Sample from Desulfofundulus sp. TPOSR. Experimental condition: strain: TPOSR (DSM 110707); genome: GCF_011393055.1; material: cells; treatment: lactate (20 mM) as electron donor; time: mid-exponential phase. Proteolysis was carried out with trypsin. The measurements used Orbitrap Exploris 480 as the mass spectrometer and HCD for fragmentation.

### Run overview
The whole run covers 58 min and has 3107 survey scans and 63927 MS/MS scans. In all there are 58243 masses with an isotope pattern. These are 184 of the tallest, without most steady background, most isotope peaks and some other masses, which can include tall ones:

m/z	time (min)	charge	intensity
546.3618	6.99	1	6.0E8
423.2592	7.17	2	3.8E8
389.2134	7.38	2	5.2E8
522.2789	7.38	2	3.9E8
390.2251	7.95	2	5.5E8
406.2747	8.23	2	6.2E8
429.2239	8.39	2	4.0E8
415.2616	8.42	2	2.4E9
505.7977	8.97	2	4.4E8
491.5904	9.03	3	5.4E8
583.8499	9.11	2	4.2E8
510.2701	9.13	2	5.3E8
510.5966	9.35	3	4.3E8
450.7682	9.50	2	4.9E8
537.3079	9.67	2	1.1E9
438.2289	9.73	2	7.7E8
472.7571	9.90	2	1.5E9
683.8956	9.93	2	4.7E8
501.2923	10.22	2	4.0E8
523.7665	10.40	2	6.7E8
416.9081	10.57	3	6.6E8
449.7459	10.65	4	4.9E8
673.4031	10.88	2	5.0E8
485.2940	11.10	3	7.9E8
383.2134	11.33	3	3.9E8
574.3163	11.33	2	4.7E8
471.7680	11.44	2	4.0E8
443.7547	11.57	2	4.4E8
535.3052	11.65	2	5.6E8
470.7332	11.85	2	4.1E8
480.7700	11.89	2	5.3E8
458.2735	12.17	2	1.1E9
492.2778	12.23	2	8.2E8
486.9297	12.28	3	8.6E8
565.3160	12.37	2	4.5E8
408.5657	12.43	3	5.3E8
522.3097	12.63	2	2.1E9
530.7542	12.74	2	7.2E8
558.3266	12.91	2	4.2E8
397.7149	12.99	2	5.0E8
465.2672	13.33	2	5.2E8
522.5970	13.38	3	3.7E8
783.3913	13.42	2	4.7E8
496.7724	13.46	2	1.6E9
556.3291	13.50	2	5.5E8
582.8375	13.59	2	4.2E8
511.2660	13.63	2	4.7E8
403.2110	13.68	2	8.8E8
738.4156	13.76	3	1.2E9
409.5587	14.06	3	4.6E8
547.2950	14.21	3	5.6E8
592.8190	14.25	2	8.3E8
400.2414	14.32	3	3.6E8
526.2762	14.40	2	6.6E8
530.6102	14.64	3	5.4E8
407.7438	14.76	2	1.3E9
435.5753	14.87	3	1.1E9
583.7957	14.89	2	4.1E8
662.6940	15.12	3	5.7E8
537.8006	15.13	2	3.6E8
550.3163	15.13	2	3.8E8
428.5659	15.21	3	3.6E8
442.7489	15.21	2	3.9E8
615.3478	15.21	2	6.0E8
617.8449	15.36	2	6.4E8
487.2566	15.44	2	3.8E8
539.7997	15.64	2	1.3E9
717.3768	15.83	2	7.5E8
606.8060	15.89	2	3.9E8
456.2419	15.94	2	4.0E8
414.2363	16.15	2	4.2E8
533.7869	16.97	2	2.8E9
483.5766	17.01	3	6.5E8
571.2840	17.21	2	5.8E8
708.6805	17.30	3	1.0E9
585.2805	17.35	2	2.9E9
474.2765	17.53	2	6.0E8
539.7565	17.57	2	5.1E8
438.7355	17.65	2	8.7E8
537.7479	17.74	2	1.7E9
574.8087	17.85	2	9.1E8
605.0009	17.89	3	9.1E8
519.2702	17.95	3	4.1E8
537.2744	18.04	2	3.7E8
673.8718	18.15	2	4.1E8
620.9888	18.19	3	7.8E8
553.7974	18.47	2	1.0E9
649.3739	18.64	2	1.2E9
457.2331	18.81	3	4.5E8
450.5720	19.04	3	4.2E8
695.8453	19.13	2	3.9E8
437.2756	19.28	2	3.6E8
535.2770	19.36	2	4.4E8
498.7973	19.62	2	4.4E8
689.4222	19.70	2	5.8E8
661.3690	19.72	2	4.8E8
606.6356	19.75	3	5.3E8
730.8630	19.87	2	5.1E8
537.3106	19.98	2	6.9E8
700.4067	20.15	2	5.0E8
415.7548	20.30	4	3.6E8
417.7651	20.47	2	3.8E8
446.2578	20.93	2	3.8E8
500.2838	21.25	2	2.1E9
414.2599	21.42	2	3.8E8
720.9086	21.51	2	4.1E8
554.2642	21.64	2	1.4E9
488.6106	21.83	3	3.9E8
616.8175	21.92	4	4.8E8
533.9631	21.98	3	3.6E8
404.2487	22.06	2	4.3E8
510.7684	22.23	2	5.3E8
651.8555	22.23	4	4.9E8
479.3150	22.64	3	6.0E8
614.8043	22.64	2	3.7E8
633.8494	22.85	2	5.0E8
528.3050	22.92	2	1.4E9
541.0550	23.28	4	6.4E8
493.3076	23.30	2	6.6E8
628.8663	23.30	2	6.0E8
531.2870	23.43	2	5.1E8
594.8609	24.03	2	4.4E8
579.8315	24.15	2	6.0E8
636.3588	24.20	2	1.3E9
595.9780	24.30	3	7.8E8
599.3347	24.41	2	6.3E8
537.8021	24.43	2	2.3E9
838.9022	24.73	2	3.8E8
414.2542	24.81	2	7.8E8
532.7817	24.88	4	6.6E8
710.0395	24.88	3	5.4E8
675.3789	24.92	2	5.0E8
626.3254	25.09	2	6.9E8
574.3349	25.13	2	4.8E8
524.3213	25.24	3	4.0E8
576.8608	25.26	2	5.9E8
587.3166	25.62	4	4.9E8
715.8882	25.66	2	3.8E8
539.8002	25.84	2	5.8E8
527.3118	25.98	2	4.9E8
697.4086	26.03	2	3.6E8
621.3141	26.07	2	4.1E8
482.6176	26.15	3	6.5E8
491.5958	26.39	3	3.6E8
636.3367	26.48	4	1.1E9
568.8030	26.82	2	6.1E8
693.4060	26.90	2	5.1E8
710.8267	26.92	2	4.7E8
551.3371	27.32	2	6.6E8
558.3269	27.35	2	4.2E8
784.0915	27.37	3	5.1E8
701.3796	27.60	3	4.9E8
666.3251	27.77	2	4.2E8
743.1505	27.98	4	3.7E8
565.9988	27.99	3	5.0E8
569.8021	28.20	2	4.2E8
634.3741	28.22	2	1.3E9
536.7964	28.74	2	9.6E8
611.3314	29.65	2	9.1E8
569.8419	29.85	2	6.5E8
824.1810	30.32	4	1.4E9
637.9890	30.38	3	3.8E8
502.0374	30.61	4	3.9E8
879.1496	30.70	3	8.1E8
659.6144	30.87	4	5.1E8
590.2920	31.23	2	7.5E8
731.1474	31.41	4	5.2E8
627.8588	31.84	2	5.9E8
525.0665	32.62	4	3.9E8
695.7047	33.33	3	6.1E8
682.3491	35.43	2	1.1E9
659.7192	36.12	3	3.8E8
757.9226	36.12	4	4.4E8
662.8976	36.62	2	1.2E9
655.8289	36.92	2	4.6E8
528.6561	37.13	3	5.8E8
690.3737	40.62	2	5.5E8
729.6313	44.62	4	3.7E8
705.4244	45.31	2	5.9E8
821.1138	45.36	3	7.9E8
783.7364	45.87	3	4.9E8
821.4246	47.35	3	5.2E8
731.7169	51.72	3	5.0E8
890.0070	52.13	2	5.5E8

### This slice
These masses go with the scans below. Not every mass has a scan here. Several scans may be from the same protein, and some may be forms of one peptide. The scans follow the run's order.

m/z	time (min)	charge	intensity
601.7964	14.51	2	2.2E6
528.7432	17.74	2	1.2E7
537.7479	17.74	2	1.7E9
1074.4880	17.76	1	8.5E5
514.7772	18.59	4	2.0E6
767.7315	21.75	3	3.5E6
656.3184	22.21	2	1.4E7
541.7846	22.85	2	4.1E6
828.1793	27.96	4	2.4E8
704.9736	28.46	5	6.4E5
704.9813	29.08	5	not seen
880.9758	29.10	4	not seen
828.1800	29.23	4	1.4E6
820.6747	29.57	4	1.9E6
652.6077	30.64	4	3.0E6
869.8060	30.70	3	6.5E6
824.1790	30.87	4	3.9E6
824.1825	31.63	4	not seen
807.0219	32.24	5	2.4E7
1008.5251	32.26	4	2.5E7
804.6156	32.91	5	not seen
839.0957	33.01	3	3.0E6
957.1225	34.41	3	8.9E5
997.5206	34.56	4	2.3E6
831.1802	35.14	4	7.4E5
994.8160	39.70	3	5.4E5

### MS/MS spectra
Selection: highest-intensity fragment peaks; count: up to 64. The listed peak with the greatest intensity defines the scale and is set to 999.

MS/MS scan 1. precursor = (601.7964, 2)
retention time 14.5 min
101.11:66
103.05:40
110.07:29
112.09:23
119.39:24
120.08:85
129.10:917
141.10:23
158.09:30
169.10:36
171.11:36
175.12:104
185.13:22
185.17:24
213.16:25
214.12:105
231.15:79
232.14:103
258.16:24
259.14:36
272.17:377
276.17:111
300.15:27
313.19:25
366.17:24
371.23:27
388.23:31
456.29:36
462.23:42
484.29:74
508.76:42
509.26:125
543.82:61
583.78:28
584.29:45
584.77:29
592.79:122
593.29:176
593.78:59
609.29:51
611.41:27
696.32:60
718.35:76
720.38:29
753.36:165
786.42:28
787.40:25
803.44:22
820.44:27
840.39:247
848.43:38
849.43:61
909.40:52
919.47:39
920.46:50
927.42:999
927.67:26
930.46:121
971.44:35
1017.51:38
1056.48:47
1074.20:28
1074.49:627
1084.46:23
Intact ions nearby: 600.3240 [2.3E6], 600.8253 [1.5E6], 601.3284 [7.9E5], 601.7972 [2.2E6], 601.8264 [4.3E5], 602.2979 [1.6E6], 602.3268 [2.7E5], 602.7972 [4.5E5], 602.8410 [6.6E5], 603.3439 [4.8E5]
Call: KFSSGSFTEGR [very high]
Source protein: Adenylylsulfate reductase subunit A (SAMN02745219_03058, A0A1M6L506, Desulfofundulus thermosubterraneus)
Matched peaks:
ion	m/z
a1	101.11
Imm-R-NH3	112.09
Imm-F	120.08
y1-NH3	158.09
y1	175.12
y2	232.14
b2-H2O	258.16
b2-NH3	259.14
b2	276.17
y4	462.23
prec-H2O 2+	592.79
prec-NH3 2+	593.29
y5	609.29
y6	696.32
y7	753.36
y8	840.39
y9-H2O	909.40
y9	927.42
b9	971.44
y10-H2O	1056.48
y10	1074.49

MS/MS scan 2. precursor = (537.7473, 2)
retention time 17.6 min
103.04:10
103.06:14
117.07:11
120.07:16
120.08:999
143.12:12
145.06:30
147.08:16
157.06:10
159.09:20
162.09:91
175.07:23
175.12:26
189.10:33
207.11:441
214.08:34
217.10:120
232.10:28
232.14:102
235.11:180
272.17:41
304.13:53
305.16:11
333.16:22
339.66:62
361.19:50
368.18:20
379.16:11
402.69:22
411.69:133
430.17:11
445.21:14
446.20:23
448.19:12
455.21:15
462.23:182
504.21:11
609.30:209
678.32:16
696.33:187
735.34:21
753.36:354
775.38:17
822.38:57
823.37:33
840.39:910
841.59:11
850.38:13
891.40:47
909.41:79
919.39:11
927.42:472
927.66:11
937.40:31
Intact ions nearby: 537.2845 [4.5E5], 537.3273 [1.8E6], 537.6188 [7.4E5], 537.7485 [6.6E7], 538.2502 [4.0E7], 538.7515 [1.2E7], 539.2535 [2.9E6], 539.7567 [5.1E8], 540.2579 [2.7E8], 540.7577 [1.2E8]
Compared with scan 1, the neutral mass is about 128.10 Da lighter. Recurring here: scan 1's y1, y2, y4, y5, y6, y7, y8 and y9.
Call: FSSGSFTEGR [very high]
Source protein: Adenylylsulfate reductase subunit A (SAMN02745219_03058, A0A1M6L506, Desulfofundulus thermosubterraneus)
Matched peaks:
ion	m/z
internal SG-CO	117.07
Imm-F	120.08
internal SG	145.06
internal SS-CO	147.08
internal SS-H2O	157.06
internal SS	175.07
y1	175.12
a2	207.11
internal SSG-H2O	214.08
b2-H2O	217.10
internal SSG	232.10
y2	232.14
b2	235.11
b3-H2O	304.13
y6-H2O 2+	339.66
y7-H2O 2+	368.18
b4	379.16
y8-H2O 2+	411.69
y4-NH3	445.21
b5-H2O	448.19
y9-H2O 2+	455.21
y4	462.23
y5	609.30
y6-H2O	678.32
y6	696.33
y7-H2O	735.34
y7	753.36
y8-H2O	822.38
y8	840.39
y9-H2O	909.41
y9	927.42

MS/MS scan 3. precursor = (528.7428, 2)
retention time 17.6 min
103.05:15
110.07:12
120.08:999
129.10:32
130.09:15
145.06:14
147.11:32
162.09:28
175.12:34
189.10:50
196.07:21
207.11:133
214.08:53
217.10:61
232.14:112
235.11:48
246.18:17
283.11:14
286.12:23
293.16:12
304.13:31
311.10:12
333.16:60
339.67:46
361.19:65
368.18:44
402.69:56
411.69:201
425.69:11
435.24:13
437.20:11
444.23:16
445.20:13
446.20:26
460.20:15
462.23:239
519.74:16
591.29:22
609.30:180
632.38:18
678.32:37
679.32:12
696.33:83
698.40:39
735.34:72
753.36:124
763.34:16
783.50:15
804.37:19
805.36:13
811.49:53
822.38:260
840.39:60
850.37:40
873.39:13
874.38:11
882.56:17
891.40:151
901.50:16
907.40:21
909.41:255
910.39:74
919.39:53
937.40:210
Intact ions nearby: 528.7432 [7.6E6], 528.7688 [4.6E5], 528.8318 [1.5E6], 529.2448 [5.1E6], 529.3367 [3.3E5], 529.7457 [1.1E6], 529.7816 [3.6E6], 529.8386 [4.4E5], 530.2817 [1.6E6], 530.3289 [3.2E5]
Against scan 2, this peptide measures about 18.01 Da lighter. Shared peaks include scan 2's b2, y1, y2, y4, y5, y6 and y7. Moved by the same mass: that scan's y8 to 822.38, y9 to 909.41.
Call: FSS[Dehydrated]GSFTEGR [high]
Source protein: Adenylylsulfate reductase subunit A (SAMN02745219_03058, A0A1M6L506, Desulfofundulus thermosubterraneus)
Matched peaks:
ion	m/z
Imm-F	120.08
internal GS	145.06
y1	175.12
internal SS[Dehydrated]G-H2O	196.07
a2	207.11
internal SS[Dehydrated]G	214.08
b2-H2O	217.10
y2	232.14
b2	235.11
b3-H2O	286.12
b3	304.13
y6-H2O 2+	339.67
y7-H2O 2+	368.18
y8-H2O 2+	402.69
y8 2+	411.69
y9-H2O 2+	446.20
y4	462.23
prec-H2O 2+	519.74
y5-H2O	591.29
y5	609.30
y6-H2O	678.32
y6	696.33
y7-H2O	735.34
y7	753.36
y8-H2O	804.37
y8	822.38
y9-H2O	891.40
y9	909.41

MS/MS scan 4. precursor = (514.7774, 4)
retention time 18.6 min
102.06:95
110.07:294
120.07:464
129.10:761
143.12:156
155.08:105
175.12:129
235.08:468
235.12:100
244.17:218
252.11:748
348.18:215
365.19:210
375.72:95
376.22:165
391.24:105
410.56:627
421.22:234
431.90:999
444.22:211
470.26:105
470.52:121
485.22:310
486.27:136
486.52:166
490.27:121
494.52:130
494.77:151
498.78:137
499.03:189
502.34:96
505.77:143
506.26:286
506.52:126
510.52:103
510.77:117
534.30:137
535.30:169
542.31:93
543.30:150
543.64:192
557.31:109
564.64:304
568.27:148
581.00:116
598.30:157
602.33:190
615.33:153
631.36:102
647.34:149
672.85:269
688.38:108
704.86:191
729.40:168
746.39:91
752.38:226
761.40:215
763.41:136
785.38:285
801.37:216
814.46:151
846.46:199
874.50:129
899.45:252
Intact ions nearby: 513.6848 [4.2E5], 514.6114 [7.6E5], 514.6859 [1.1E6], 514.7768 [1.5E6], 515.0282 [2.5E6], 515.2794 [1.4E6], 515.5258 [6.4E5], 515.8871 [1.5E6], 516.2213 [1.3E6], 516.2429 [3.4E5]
Call: NHLGLIDERAGKGPIYM[Oxidation]R [very high]
Source protein: Adenylylsulfate reductase subunit A (SAMN02745219_03058, A0A1M6L506, Desulfofundulus thermosubterraneus)
Matched peaks:
ion	m/z
Imm-E	102.06
Imm-H	110.07
internal GP	155.08
y1	175.12
b2-NH3	235.08
b2	252.11
y5 2+	348.18
b3	365.19
y3-CH4SO	421.22
y11 3+	431.90
y3	485.22
prec-CH4SO 4+	498.78
prec-CH4SO 4+ isotope	499.03
prec-NH3 4+	510.52
prec-NH3 4+ isotope	510.77
b5	535.30
y15 3+	564.64
y4	598.30
y16 3+	602.33
b6-NH3	631.36
y11 2+	647.34
b13-NH3 2+	672.85
y6-CH4SO	688.38
y12 2+	704.86
y13-CH4SO 2+	729.40
b7-NH3	746.39
y6	752.38
y13 2+	761.40
b7	763.41
y15-CH4SO 2+	814.46
y15 2+	846.46

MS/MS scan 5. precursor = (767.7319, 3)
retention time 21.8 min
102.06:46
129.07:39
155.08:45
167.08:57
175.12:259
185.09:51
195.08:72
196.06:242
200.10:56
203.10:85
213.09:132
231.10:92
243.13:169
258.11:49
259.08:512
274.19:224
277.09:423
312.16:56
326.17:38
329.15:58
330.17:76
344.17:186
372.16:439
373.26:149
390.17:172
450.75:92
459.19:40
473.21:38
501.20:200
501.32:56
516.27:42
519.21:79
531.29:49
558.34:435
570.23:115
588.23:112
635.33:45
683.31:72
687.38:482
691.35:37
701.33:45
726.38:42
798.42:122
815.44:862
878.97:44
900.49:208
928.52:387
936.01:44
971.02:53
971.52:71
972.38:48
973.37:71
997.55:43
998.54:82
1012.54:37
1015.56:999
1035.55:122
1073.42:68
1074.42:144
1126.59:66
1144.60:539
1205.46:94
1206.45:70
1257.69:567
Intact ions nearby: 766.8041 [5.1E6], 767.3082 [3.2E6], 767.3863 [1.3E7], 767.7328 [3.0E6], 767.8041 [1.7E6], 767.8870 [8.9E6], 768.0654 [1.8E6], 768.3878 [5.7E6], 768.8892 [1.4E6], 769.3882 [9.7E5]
Call: TEEAIQRLAEEMPDEKQRK [high]
Source protein: Adenylylsulfate reductase subunit A (SAMN02745219_03058, A0A1M6L506, Desulfofundulus thermosubterraneus)
Matched peaks:
ion	m/z
Imm-E	102.06
a2	203.10
b2-H2O	213.09
b2	231.10
y7 2+	450.75
y8 2+	516.27
b12 2+	701.33
y7	900.49
y16 2+	971.52
b9	1012.54
Further peaks fit a co-eluting peptide: EM[Oxidation]LESLQEGQVVR (2+), giving y1 175.12, y2 274.19, b2 277.09, y3 373.26, b3 390.17, y4 501.32, b4 519.21, y5 558.34, y6 687.38, y7 815.44, y8 928.52, y9 1015.56, y10 1144.60, y11 1257.69

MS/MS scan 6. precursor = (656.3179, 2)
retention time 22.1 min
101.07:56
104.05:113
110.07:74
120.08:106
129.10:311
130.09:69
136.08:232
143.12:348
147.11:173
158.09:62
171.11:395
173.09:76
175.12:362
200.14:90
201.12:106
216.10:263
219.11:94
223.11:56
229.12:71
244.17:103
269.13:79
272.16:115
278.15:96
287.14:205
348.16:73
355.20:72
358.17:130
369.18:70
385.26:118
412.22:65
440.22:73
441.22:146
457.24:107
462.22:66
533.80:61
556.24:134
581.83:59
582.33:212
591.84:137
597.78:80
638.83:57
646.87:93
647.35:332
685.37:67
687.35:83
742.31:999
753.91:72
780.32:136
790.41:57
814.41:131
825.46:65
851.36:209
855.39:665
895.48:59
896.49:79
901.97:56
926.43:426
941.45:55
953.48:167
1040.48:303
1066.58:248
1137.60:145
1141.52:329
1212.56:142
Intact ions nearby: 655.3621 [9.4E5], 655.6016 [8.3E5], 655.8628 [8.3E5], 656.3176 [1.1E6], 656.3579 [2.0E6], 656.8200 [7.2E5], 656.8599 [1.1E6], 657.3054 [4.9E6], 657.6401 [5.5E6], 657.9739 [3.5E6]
Call: VATNALGEDYMK [very high]
Source protein: Adenylylsulfate reductase subunit A (SAMN02745219_03058, A0A1M6L506, Desulfofundulus thermosubterraneus)
Matched peaks:
ion	m/z
Imm-M	104.05
y1-H2O	129.10
y1-NH3	130.09
Imm-Y	136.08
a2	143.12
y1	147.11
b2	171.11
internal AT	173.09
internal TN	216.10
a3	244.17
internal ATN-H2O	269.13
b3	272.16
y2	278.15
internal ATN	287.14
internal ATNA	358.17
b4-NH3	369.18
b5-NH3	440.22
y3	441.22
b5	457.24
y4	556.24
y11-H2O 2+	597.78
y6	742.31
y7	855.39
y8	926.43
y9	1040.48
y10	1141.52
y11	1212.56

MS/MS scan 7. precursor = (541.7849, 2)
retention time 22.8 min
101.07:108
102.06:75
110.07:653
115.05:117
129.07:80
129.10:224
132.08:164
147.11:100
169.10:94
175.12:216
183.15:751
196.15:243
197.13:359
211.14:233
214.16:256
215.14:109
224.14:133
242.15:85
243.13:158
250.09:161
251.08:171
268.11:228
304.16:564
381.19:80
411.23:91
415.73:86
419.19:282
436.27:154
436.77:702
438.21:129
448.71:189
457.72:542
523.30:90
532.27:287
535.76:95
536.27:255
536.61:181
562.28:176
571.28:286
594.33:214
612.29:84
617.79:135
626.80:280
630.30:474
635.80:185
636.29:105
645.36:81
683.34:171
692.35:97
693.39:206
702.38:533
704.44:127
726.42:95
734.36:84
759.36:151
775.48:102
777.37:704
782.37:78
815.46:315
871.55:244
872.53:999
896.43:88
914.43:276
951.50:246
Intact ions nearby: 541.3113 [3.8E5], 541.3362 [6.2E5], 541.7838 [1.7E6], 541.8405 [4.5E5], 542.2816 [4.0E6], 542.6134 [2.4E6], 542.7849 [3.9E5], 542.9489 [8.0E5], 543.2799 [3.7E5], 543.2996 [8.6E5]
Call: NH[Oxidation]LGLIDER [moderate]
Source protein: Adenylylsulfate reductase subunit A (SAMN02745219_03058, A0A1M6L506, Desulfofundulus thermosubterraneus), if the peptide is right
Matched peaks:
ion	m/z
Imm-E	102.06
Imm-H	110.07
y1	175.12
b2-H2O	250.09
b2-NH3	251.08
b2	268.11
y2	304.16
b3	381.19
y3	419.19
b4	438.21
y4	532.27
y5	645.36
y6	702.38
y7	815.46
y8-NH3	951.50

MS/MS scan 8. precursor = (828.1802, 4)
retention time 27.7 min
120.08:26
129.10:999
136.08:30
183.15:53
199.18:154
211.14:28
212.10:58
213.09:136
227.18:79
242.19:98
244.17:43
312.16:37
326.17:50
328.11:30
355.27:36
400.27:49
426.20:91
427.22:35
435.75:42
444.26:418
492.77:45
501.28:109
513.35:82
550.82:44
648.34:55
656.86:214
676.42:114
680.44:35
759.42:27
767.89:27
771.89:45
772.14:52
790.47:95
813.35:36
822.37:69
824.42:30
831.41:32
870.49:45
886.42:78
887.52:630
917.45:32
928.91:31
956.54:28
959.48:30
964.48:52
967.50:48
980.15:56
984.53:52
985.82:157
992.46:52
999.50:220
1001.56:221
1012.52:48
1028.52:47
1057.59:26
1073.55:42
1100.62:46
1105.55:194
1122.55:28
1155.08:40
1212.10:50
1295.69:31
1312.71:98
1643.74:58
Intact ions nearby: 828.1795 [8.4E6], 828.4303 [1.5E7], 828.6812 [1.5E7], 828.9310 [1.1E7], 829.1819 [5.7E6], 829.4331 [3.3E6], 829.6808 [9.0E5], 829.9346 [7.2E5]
Call: unidentified

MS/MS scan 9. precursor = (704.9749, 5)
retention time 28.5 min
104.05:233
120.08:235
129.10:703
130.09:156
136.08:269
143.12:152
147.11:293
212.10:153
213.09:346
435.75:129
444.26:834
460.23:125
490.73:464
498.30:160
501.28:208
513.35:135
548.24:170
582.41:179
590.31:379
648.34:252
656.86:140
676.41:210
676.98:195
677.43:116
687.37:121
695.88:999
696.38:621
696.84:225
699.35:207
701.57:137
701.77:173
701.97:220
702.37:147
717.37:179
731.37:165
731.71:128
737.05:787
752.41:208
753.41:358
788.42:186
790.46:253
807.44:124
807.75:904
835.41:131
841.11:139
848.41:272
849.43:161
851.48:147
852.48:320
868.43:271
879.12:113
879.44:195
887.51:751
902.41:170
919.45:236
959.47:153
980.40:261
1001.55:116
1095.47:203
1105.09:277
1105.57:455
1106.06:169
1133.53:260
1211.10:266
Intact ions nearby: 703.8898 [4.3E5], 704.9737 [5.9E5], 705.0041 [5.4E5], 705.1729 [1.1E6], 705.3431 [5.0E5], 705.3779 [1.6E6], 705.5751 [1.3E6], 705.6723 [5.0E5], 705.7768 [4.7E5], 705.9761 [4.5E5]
Call: AR[Methyl]VLKPLDTFEQYKGMTTDPDVNPNYIRPK [very low]; alternatively ARVLK[Methyl]PLDTFEQYKGMTTDPDVNPNYIRPK [very low]
Source protein: Adenylylsulfate reductase subunit A (SAMN02745219_03058, A0A1M6L506, Desulfofundulus thermosubterraneus), if the peptide is right
Matched peaks, assuming the first:
ion	m/z
Imm-M	104.05
Imm-F	120.08
y1-H2O	129.10
y1-NH3	130.09
Imm-Y	136.08
y1	147.11
internal NP	212.10
internal DP	213.09
y7-NH3 2+	435.75
y7 2+	444.26
y8 2+	501.28
y4	513.35
b5	582.41
y11-NH3 2+	648.34
y11 2+	656.86
y5	676.41
prec-NH3 5+	701.57
prec-NH3 5+ isotope	701.77
prec-NH3 5+ 2nd isotope	701.97
b19 3+	737.05
b13 2+	788.42
y6	790.46
b21 3+	807.75
b14 2+	852.48
y7	887.51
y8	1001.55
b19 2+	1105.09
b21 2+	1211.10

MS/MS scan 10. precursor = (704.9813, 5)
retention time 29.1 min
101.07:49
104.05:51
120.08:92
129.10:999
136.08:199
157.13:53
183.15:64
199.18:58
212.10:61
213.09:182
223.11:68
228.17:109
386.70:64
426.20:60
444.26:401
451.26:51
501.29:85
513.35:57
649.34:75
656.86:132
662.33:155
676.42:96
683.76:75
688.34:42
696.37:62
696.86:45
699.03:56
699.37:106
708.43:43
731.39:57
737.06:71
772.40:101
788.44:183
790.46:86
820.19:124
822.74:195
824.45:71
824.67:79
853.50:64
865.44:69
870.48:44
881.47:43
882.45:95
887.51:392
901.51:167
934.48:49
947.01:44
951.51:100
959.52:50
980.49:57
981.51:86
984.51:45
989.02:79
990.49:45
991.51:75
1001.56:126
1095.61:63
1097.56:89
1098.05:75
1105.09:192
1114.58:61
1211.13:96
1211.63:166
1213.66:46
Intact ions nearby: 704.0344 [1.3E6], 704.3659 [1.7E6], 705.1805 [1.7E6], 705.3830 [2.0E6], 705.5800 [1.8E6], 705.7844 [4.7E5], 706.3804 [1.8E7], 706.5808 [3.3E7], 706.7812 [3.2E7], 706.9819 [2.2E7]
Call: unassigned

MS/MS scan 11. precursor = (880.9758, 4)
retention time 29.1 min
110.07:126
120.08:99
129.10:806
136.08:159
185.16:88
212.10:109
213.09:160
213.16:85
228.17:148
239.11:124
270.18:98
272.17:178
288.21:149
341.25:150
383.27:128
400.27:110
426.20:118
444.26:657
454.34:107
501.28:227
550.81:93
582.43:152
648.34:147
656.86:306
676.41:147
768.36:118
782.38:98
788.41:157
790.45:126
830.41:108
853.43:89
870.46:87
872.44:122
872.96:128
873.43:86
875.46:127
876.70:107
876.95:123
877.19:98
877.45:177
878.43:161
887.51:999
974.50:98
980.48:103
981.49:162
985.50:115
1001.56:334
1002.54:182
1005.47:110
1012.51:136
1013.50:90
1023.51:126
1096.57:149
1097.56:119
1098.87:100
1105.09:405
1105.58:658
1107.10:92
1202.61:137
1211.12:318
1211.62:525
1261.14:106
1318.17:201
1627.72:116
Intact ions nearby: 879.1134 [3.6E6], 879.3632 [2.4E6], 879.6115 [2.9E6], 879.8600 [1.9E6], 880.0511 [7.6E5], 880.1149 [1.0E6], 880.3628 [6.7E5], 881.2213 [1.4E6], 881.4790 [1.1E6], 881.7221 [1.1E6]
Call: ARVLKPLDTFEQYKGMTTD[Methyl]PDVNPNYIRPK [very low]; alternatively ARVLKPLD[Methyl]TFEQYKGMTTDPDVNPNYIRPK [very low]; alternatively ARVLKPLDTFE[Methyl]QYKGMTTDPDVNPNYIRPK [very low]
Source protein: Adenylylsulfate reductase subunit A (SAMN02745219_03058, A0A1M6L506, Desulfofundulus thermosubterraneus), if the peptide is right
Matched peaks, assuming the first:
ion	m/z
Imm-F	120.08
y1-H2O	129.10
Imm-Y	136.08
internal VLK	341.25
y3	400.27
internal PDVN	426.20
y7 2+	444.26
y8 2+	501.28
y9 2+	550.81
y11-NH3 2+	648.34
y11 2+	656.86
y5	676.41
y6	790.45
prec-NH3 4+	876.70
prec-NH3 4+ isotope	876.95
y7	887.51
y8	1001.56
b19-NH3 2+	1096.57
b19 2+	1105.09
b21-NH3 2+	1202.61
b21 2+	1211.12
b21 2+ isotope	1211.62

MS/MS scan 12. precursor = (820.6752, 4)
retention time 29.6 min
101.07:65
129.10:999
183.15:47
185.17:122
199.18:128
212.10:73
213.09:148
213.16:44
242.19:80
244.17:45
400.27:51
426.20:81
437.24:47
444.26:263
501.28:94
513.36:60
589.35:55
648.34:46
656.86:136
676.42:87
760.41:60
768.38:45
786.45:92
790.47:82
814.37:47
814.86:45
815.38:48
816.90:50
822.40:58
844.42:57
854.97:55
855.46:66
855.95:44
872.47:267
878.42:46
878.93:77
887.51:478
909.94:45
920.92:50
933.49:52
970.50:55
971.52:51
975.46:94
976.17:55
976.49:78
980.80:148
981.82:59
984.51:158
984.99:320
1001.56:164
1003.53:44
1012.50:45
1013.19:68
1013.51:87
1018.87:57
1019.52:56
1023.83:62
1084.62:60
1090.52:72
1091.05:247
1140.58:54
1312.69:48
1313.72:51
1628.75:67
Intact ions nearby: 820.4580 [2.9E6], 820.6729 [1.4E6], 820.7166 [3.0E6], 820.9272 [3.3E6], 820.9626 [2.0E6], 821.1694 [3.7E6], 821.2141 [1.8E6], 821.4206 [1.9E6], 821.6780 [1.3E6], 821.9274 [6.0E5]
Call: VLKPLDTFEQYKGMTTDPDVNPNYIRPK [high]
Source protein: Adenylylsulfate reductase subunit A (SAMN02745219_03058, A0A1M6L506, Desulfofundulus thermosubterraneus)
Matched peaks:
ion	m/z
Imm-Q	101.07
y1-H2O	129.10
a2	185.17
b2	213.16
y2	244.17
y3	400.27
internal PDVN	426.20
y7 2+	444.26
y8 2+	501.28
y4	513.36
y11-NH3 2+	648.34
y11 2+	656.86
y5	676.42
b13 2+	760.41
y6	790.47
y7	887.51
b17 2+	984.51
y8	1001.56
b19 2+	1090.52
y11	1312.69

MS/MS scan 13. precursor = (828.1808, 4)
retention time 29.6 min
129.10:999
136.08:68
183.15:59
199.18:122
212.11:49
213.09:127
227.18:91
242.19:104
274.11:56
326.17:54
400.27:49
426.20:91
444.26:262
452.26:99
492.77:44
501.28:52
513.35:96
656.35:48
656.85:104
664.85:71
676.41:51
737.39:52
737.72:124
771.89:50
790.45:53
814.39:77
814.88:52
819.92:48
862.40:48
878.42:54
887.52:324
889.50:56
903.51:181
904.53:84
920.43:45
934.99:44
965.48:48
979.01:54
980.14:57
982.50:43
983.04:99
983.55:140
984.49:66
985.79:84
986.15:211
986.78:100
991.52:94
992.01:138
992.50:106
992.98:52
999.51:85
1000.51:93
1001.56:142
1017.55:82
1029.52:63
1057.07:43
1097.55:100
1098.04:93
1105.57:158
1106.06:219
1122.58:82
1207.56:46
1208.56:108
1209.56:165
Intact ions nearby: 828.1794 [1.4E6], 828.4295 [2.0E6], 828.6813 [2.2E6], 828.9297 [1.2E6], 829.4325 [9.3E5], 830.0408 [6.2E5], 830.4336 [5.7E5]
Call: unassigned

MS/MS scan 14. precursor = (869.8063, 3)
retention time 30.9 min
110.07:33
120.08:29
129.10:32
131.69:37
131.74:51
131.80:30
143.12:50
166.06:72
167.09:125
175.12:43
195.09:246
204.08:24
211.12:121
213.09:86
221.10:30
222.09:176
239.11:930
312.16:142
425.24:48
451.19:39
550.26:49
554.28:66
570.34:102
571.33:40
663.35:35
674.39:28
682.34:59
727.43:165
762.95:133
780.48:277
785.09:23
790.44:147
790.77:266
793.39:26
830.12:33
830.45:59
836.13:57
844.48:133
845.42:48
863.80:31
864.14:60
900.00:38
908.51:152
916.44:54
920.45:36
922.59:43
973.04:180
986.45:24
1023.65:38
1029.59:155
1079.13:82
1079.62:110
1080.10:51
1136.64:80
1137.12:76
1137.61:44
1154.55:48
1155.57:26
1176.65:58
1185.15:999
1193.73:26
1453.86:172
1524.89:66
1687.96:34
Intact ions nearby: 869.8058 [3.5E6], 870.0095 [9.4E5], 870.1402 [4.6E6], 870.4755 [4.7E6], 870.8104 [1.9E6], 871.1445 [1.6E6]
Call: THPDVLEQYAPYGLTK[Methyl]PIPANLR [high]
Source protein: Adenylylsulfate reductase subunit A (SAMN02745219_03058, A0A1M6L506, Desulfofundulus thermosubterraneus)
Matched peaks:
ion	m/z
Imm-H	110.07
y1	175.12
a2	211.12
internal PD	213.09
b2-H2O	221.10
b2	239.11
internal PDV	312.16
b4	451.19
b5	550.26
internal PDVLE	554.28
y5	570.34
b6	663.35
internal PYGLTK[Methyl]	674.39
internal PDVLEQ	682.34
y13 2+	727.43
y14 2+	762.95
y7	780.48
y21 3+	790.44
y21 3+ isotope	790.77
y22 3+	836.13
y15 2+	844.48
prec-H2O 3+	863.80
prec-NH3 3+	864.14
y16-NH3 2+	900.00
y16 2+	908.51
b8	920.45
y8	922.59
y17 2+	973.04
y9	1023.65
y18 2+	1029.59
y20 2+	1136.64
b10	1154.55
y21-NH3 2+	1176.65
y21 2+	1185.15
y11	1193.73
y13	1453.86
y14	1524.89
y15	1687.96

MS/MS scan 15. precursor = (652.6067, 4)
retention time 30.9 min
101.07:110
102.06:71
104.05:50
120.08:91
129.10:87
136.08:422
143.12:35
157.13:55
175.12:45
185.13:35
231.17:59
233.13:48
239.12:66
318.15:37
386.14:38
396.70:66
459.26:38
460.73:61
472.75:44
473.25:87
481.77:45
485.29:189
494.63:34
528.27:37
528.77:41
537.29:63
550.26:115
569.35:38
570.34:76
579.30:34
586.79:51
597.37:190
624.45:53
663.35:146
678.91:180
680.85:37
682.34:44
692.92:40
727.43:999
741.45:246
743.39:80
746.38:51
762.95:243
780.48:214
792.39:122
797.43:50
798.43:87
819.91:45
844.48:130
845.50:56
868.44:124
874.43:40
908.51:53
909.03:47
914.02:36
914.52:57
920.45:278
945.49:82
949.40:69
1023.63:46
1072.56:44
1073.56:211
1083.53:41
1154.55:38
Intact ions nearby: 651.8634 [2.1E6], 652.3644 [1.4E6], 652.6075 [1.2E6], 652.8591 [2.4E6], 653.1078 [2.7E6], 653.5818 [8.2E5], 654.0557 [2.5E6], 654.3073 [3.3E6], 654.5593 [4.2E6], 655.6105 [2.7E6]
The same neutral mass as scan 14, at another charge and at about the same time. The peaks in common include scan 14's y1, y5, y7, y9, y13 2+, y14 2+, y15 2+ and y16 2+.
Call: THPDVLEQYAPYGLTK[Methyl]PIPANLR [high]
Source protein: Adenylylsulfate reductase subunit A (SAMN02745219_03058, A0A1M6L506, Desulfofundulus thermosubterraneus)
Matched peaks:
ion	m/z
Imm-Q	101.07
Imm-E	102.06
Imm-Y	136.08
y1	175.12
b2	239.12
internal PYG	318.15
b7 2+	396.70
b8 2+	460.73
y13 3+	485.29
b5	550.26
y5	570.34
y11 2+	597.37
b6	663.35
y12 2+	678.91
internal PDVLEQ	682.34
y13 2+	727.43
y14 2+	762.95
y7	780.48
b7	792.39
y15 2+	844.48
y16 2+	908.51
b8	920.45
y9	1023.63
b10	1154.55

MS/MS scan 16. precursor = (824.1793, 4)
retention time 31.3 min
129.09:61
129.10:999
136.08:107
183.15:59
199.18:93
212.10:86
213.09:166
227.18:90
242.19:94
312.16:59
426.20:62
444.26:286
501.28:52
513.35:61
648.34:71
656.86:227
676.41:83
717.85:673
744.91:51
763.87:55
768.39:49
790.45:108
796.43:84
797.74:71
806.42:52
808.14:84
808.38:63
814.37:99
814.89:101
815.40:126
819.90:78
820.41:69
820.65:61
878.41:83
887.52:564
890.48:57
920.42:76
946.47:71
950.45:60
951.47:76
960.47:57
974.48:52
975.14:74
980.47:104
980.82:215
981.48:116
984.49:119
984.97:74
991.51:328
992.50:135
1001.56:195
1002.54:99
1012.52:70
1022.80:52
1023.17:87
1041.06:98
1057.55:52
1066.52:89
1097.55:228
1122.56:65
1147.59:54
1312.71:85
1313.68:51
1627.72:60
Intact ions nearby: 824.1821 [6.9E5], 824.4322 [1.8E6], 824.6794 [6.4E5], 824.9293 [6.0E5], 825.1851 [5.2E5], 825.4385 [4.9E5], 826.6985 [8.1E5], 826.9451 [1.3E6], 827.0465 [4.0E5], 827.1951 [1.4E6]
Call: unknown

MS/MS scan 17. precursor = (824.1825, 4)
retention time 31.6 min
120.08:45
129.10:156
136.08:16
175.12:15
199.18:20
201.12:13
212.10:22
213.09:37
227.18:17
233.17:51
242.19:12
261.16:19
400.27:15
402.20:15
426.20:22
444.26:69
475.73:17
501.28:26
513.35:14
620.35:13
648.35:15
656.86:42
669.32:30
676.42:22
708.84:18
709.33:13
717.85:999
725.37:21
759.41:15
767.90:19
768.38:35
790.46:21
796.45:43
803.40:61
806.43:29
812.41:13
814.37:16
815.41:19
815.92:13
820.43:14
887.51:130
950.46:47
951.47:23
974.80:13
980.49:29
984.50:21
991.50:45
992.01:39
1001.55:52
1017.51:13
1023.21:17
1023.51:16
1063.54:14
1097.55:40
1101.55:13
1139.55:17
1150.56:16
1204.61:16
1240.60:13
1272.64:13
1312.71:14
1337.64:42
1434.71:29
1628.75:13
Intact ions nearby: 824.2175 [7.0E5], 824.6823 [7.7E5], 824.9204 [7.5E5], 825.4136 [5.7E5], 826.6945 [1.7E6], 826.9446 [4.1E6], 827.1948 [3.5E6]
Call: VLKPLD[Methyl]TFEQYKGMTTDPDVNPNYIRPK [very low]; alternatively VLKPLDTFE[Methyl]QYKGMTTDPDVNPNYIRPK [very low]; alternatively VLKPLDTFEQYKGMTTD[Methyl]PDVNPNYIRPK [very low]
Source protein: Adenylylsulfate reductase subunit A (SAMN02745219_03058, A0A1M6L506, Desulfofundulus thermosubterraneus), if the peptide is right
Matched peaks, assuming the first:
ion	m/z
Imm-F	120.08
y1-H2O	129.10
Imm-Y	136.08
y3	400.27
internal PDVN	426.20
y7 2+	444.26
y8 2+	501.28
y4	513.35
y11-NH3 2+	648.35
y11 2+	656.86
y5	676.42
y6	790.46
y14 2+	815.41
y7	887.51
b17 2+	991.50
y8	1001.55
b26 3+	1017.51
b19 2+	1097.55
y11	1312.71

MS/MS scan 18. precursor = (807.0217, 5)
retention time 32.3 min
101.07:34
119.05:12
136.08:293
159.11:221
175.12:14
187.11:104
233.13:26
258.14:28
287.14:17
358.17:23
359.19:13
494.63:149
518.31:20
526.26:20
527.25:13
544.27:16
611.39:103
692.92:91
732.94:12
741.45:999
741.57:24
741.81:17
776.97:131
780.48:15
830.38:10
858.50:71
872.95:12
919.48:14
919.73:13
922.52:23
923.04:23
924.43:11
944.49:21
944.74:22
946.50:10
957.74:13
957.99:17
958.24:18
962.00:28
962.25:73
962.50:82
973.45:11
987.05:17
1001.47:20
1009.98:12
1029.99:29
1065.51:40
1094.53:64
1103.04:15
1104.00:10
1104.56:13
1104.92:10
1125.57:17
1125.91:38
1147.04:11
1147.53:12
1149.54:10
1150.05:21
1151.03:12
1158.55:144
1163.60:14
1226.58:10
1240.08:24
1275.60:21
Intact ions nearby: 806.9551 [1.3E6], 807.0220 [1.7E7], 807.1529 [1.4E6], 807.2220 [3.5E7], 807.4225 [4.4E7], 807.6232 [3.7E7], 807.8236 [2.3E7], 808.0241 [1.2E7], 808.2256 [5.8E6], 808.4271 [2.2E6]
Call: SVATNALGEDYM[Oxidation]KTHPDVLEQYAPYGLTK[Acetyl]PIPANLR [high]
Source protein: Adenylylsulfate reductase subunit A (SAMN02745219_03058, A0A1M6L506, Desulfofundulus thermosubterraneus)
Matched peaks:
ion	m/z
Imm-Q	101.07
Imm-Y	136.08
a2	159.11
y1	175.12
b2	187.11
b3	258.14
internal ATN	287.14
internal ATNA	358.17
b4	359.19
b6-H2O	526.26
b6-NH3	527.25
b6	544.27
y7	780.48
y16 2+	922.52
b18 2+	973.45
b19 2+	1029.99
b20 2+	1094.53
y29 3+	1125.57
y29 3+ isotope	1125.91
b21-H2O 2+	1149.54
b21-NH3 2+	1150.05
b21 2+	1158.55
b22 2+	1240.08
b23 2+	1275.60

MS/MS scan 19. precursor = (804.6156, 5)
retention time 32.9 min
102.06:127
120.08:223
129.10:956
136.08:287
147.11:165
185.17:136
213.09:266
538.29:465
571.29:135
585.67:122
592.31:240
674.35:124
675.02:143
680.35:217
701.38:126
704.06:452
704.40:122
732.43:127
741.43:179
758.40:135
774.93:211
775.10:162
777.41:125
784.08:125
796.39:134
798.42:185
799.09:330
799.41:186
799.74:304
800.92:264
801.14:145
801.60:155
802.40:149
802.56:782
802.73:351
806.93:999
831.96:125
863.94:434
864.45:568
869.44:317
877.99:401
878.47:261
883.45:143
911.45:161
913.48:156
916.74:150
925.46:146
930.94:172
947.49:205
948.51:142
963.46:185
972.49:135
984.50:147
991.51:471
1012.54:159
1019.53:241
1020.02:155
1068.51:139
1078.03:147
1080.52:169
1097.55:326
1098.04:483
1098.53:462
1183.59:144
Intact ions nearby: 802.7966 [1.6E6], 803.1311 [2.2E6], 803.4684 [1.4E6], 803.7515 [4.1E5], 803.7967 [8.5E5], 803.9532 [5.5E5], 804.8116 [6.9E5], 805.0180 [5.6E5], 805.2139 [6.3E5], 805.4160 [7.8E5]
Call: VLKPLD[Methyl]TFEQYKGMTTDPDVNPNYIRPKQFM[Oxidation]FR [very low]; alternatively VLKPLDTFEQYKGMTTD[Methyl]PDVNPNYIRPKQFM[Oxidation]FR [very low]; alternatively VLKPLDTFE[Methyl]QYKGMTTDPDVNPNYIRPKQFM[Oxidation]FR [very low]
Source protein: Adenylylsulfate reductase subunit A (SAMN02745219_03058, A0A1M6L506, Desulfofundulus thermosubterraneus), if the peptide is right
Matched peaks, assuming the first:
ion	m/z
Imm-E	102.06
Imm-F	120.08
Imm-Y	136.08
a2	185.17
y12 3+	538.29
y10 2+	701.38
y11 2+	758.40
y12-CH4SO 2+	774.93
y12-NH3 2+	798.42
y12 2+	806.93
y13 2+	863.94
y13 2+ isotope	864.45
b15 2+	883.45
y14 2+	913.48
b16-NH3 2+	925.46
b17 2+	991.51
y16 2+	1019.53
y17-NH3 2+	1068.51
b19 2+	1097.55
b19 2+ isotope	1098.04

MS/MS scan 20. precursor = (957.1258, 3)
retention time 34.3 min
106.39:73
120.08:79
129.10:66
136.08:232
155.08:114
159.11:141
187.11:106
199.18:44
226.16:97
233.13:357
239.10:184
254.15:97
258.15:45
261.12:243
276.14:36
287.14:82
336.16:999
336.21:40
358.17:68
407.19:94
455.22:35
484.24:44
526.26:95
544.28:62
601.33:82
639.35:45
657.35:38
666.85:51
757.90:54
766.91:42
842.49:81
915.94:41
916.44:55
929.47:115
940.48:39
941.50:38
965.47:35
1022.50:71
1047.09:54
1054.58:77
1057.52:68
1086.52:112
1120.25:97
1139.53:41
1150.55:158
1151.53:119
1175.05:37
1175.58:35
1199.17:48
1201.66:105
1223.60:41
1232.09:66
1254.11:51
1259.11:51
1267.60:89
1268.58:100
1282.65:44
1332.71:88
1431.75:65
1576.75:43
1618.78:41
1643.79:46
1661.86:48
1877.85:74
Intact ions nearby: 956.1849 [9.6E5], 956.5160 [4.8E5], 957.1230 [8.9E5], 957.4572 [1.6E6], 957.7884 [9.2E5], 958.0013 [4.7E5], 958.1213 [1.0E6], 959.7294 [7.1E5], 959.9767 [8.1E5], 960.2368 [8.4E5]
Compared with scan 18, the neutral mass is about 1161.72 Da lighter. Shared peaks include that scan's b2, b3 and b6.
Call: SVATNALGEDYMKTHPDVLEQYAPYG [high]
Source protein: Adenylylsulfate reductase subunit A (SAMN02745219_03058, A0A1M6L506, Desulfofundulus thermosubterraneus)
Matched peaks:
ion	m/z
Imm-Y	136.08
a2	159.11
b2	187.11
internal PY-CO	233.13
y2	239.10
b3	258.15
internal PY	261.12
internal ATN	287.14
y3	336.16
internal ATNA	358.17
y4	407.19
b5-H2O	455.22
b6-H2O	526.26
b6	544.28
b7-H2O	639.35
b7	657.35
b18 2+	965.47
y9-NH3	1022.50
b20 2+	1086.52
b21 2+	1150.55
b22 2+	1232.09
b23-NH3 2+	1259.11
b23 2+	1267.60
b15	1618.78

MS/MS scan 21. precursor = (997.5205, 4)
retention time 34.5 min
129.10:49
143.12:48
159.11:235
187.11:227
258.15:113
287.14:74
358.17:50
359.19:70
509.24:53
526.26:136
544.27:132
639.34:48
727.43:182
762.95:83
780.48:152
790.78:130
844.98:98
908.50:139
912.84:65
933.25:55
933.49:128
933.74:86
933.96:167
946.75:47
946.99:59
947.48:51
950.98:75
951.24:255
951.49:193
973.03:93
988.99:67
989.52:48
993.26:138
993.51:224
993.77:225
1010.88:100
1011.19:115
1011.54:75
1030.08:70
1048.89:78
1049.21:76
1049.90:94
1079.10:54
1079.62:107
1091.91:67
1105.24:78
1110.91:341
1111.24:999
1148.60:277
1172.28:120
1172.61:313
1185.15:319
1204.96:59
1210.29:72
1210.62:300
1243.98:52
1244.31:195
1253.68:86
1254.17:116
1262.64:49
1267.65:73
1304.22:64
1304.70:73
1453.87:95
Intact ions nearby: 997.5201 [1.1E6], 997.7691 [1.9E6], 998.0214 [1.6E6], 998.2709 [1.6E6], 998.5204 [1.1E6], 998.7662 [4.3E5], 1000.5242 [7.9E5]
Call: SVATNALGEDYMKTHPDVLEQYAPYGLTK[Methyl]PIPANLR [very low]
Source protein: Adenylylsulfate reductase subunit A (SAMN02745219_03058, A0A1M6L506, Desulfofundulus thermosubterraneus), if the peptide is right
Matched peaks:
ion	m/z
a2	159.11
b2	187.11
b3	258.15
internal ATN	287.14
internal ATNA	358.17
b4	359.19
b6-H2O	526.26
b6	544.27
b7-H2O	639.34
y13 2+	727.43
y14 2+	762.95
y7	780.48
y16 2+	908.50
y17 2+	973.03
prec-NH3 4+	993.26
prec-NH3 4+ isotope	993.51
prec-NH3 4+ 2nd isotope	993.77
y27 3+	1048.89
y19 2+	1079.10
y28 3+	1091.91
y29 3+	1110.91
y29 3+ isotope	1111.24
y30 3+	1148.60
b32 3+	1172.28
b32 3+ isotope	1172.61
y21 2+	1185.15
y32 3+	1210.29
y32 3+ isotope	1210.62
y33 3+	1243.98
y33 3+ isotope	1244.31
y22 2+	1253.68
y34 3+	1267.65
y23 2+	1304.22
y13	1453.87

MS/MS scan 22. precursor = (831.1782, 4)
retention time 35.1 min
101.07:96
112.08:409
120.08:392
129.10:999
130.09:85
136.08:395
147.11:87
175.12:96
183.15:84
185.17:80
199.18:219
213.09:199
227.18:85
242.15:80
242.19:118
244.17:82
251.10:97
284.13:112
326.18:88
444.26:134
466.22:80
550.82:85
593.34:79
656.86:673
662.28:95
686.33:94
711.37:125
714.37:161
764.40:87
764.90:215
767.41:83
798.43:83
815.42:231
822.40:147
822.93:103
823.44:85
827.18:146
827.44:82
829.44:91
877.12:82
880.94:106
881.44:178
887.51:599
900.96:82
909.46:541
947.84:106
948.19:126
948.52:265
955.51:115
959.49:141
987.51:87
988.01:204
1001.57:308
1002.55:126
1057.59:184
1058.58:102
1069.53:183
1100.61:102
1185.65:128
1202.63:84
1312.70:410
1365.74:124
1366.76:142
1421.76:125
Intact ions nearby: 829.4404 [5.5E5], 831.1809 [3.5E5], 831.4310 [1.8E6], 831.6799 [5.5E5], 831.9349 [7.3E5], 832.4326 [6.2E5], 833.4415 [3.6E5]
Against scan 12, the neutral mass is about 42.01 Da heavier. Recurring here: scan 12's y2, y7, y7 2+, y8, y11 and y11 2+.
Call: VLK[Acetyl]PLDTFEQYKGMTTDPDVNPNYIRPK [moderate]; alternatively VLKPLDTFEQYK[Acetyl]GMTTDPDVNPNYIRPK [very low]
Source protein: Adenylylsulfate reductase subunit A (SAMN02745219_03058, A0A1M6L506, Desulfofundulus thermosubterraneus)
Matched peaks, assuming the first:
ion	m/z
Imm-Q	101.07
Imm-F	120.08
y1-H2O	129.10
y1-NH3	130.09
Imm-Y	136.08
y1	147.11
a2	185.17
internal DP	213.09
y2	244.17
y7 2+	444.26
y9 2+	550.82
y11 2+	656.86
y12 2+	714.37
y13 2+	764.90
y14 2+	815.42
y15 2+	880.94
y15 2+ isotope	881.44
y7	887.51
y16 2+	909.46
y8	1001.57
y9	1100.61
y11	1312.70

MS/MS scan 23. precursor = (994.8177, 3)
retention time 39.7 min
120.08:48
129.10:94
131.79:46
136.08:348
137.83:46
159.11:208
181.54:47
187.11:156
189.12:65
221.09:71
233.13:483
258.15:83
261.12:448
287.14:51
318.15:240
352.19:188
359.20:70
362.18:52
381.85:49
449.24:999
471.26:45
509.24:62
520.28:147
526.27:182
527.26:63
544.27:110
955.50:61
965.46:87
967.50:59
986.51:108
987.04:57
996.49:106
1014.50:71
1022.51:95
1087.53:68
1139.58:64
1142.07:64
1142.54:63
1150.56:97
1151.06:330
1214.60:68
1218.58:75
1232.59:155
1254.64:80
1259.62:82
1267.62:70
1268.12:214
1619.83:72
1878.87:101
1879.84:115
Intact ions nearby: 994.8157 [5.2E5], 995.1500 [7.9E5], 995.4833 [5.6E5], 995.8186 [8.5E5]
Relative to scan 20, the neutral mass is about 113.08 Da heavier. The peaks in common include that scan's b2, b3, b6, b18 2+ and b21 2+. Moved by the same mass: that scan's y2 to 352.19 (y3 here), y3 to 449.24 (y4 here).
Call: SVATNALGEDYMKTHPDVLEQYAPYGL [high]
Source protein: Adenylylsulfate reductase subunit A (SAMN02745219_03058, A0A1M6L506, Desulfofundulus thermosubterraneus)
Matched peaks:
ion	m/z
Imm-Y	136.08
a2	159.11
b2	187.11
y2	189.12
internal YG	221.09
internal PY-CO	233.13
b3	258.15
internal PY	261.12
internal ATN	287.14
internal PYG	318.15
y3	352.19
b4	359.20
y4	449.24
y5	520.28
b6-H2O	526.27
b6	544.27
b18 2+	965.46
b21 2+	1150.56
y11	1267.62

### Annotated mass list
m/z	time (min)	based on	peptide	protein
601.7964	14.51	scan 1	KFSSGSFTEGR	Adenylylsulfate reductase subunit A (A0A1M6L506)
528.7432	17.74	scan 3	FSS[Dehydrated]GSFTEGR	Adenylylsulfate reductase subunit A (A0A1M6L506)
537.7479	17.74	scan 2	FSSGSFTEGR	Adenylylsulfate reductase subunit A (A0A1M6L506)
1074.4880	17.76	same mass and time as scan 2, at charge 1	FSSGSFTEGR	Adenylylsulfate reductase subunit A (A0A1M6L506)
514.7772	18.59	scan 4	NHLGLIDERAGKGPIYM[Oxidation]R	Adenylylsulfate reductase subunit A (A0A1M6L506)
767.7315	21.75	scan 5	TEEAIQRLAEEMPDEKQRK	Adenylylsulfate reductase subunit A (A0A1M6L506)
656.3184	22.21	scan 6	VATNALGEDYMK	Adenylylsulfate reductase subunit A (A0A1M6L506)
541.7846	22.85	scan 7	NH[Oxidation]LGLIDER (uncertain)	Adenylylsulfate reductase subunit A (A0A1M6L506), if the peptide is right
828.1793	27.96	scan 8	no label	-
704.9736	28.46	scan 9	AR[Methyl]VLKPLDTFEQYKGMTTDPDVNPNYIRPK (only a guess)	Adenylylsulfate reductase subunit A (A0A1M6L506), if the peptide is right
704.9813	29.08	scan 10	no label	-
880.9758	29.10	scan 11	ARVLKPLDTFEQYKGMTTD[Methyl]PDVNPNYIRPK (only a guess)	Adenylylsulfate reductase subunit A (A0A1M6L506), if the peptide is right
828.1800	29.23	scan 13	no label	-
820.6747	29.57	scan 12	VLKPLDTFEQYKGMTTDPDVNPNYIRPK	Adenylylsulfate reductase subunit A (A0A1M6L506)
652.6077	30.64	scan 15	THPDVLEQYAPYGLTK[Methyl]PIPANLR	Adenylylsulfate reductase subunit A (A0A1M6L506)
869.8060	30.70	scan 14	THPDVLEQYAPYGLTK[Methyl]PIPANLR	Adenylylsulfate reductase subunit A (A0A1M6L506)
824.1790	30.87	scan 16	no label	-
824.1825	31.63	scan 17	VLKPLD[Methyl]TFEQYKGMTTDPDVNPNYIRPK (only a guess)	Adenylylsulfate reductase subunit A (A0A1M6L506), if the peptide is right
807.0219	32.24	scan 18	SVATNALGEDYM[Oxidation]KTHPDVLEQYAPYGLTK[Acetyl]PIPANLR	Adenylylsulfate reductase subunit A (A0A1M6L506)
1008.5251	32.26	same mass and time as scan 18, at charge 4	SVATNALGEDYM[Oxidation]KTHPDVLEQYAPYGLTK[Acetyl]PIPANLR	Adenylylsulfate reductase subunit A (A0A1M6L506)
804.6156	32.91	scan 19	VLKPLD[Methyl]TFEQYKGMTTDPDVNPNYIRPKQFM[Oxidation]FR (only a guess)	Adenylylsulfate reductase subunit A (A0A1M6L506), if the peptide is right
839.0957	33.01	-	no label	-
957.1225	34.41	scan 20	SVATNALGEDYMKTHPDVLEQYAPYG	Adenylylsulfate reductase subunit A (A0A1M6L506)
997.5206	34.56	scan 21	SVATNALGEDYMKTHPDVLEQYAPYGLTK[Methyl]PIPANLR (only a guess)	Adenylylsulfate reductase subunit A (A0A1M6L506), if the peptide is right
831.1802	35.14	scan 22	VLK[Acetyl]PLDTFEQYKGMTTDPDVNPNYIRPK (site uncertain)	Adenylylsulfate reductase subunit A (A0A1M6L506)
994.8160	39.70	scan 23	SVATNALGEDYMKTHPDVLEQYAPYGL	Adenylylsulfate reductase subunit A (A0A1M6L506)

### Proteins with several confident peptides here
- Scans 1, 2, 3, 4, 5, 6, 12, 14, 15, 18, 20, 22 and 23: 10 peptides of Adenylylsulfate reductase subunit A (SAMN02745219_03058, A0A1M6L506, Desulfofundulus thermosubterraneus). These scans cover residues 267-339, 434-444 and 475-502 of its 627 residues. Scans 7, 9, 11, 17, 19 and 21 may belong here too.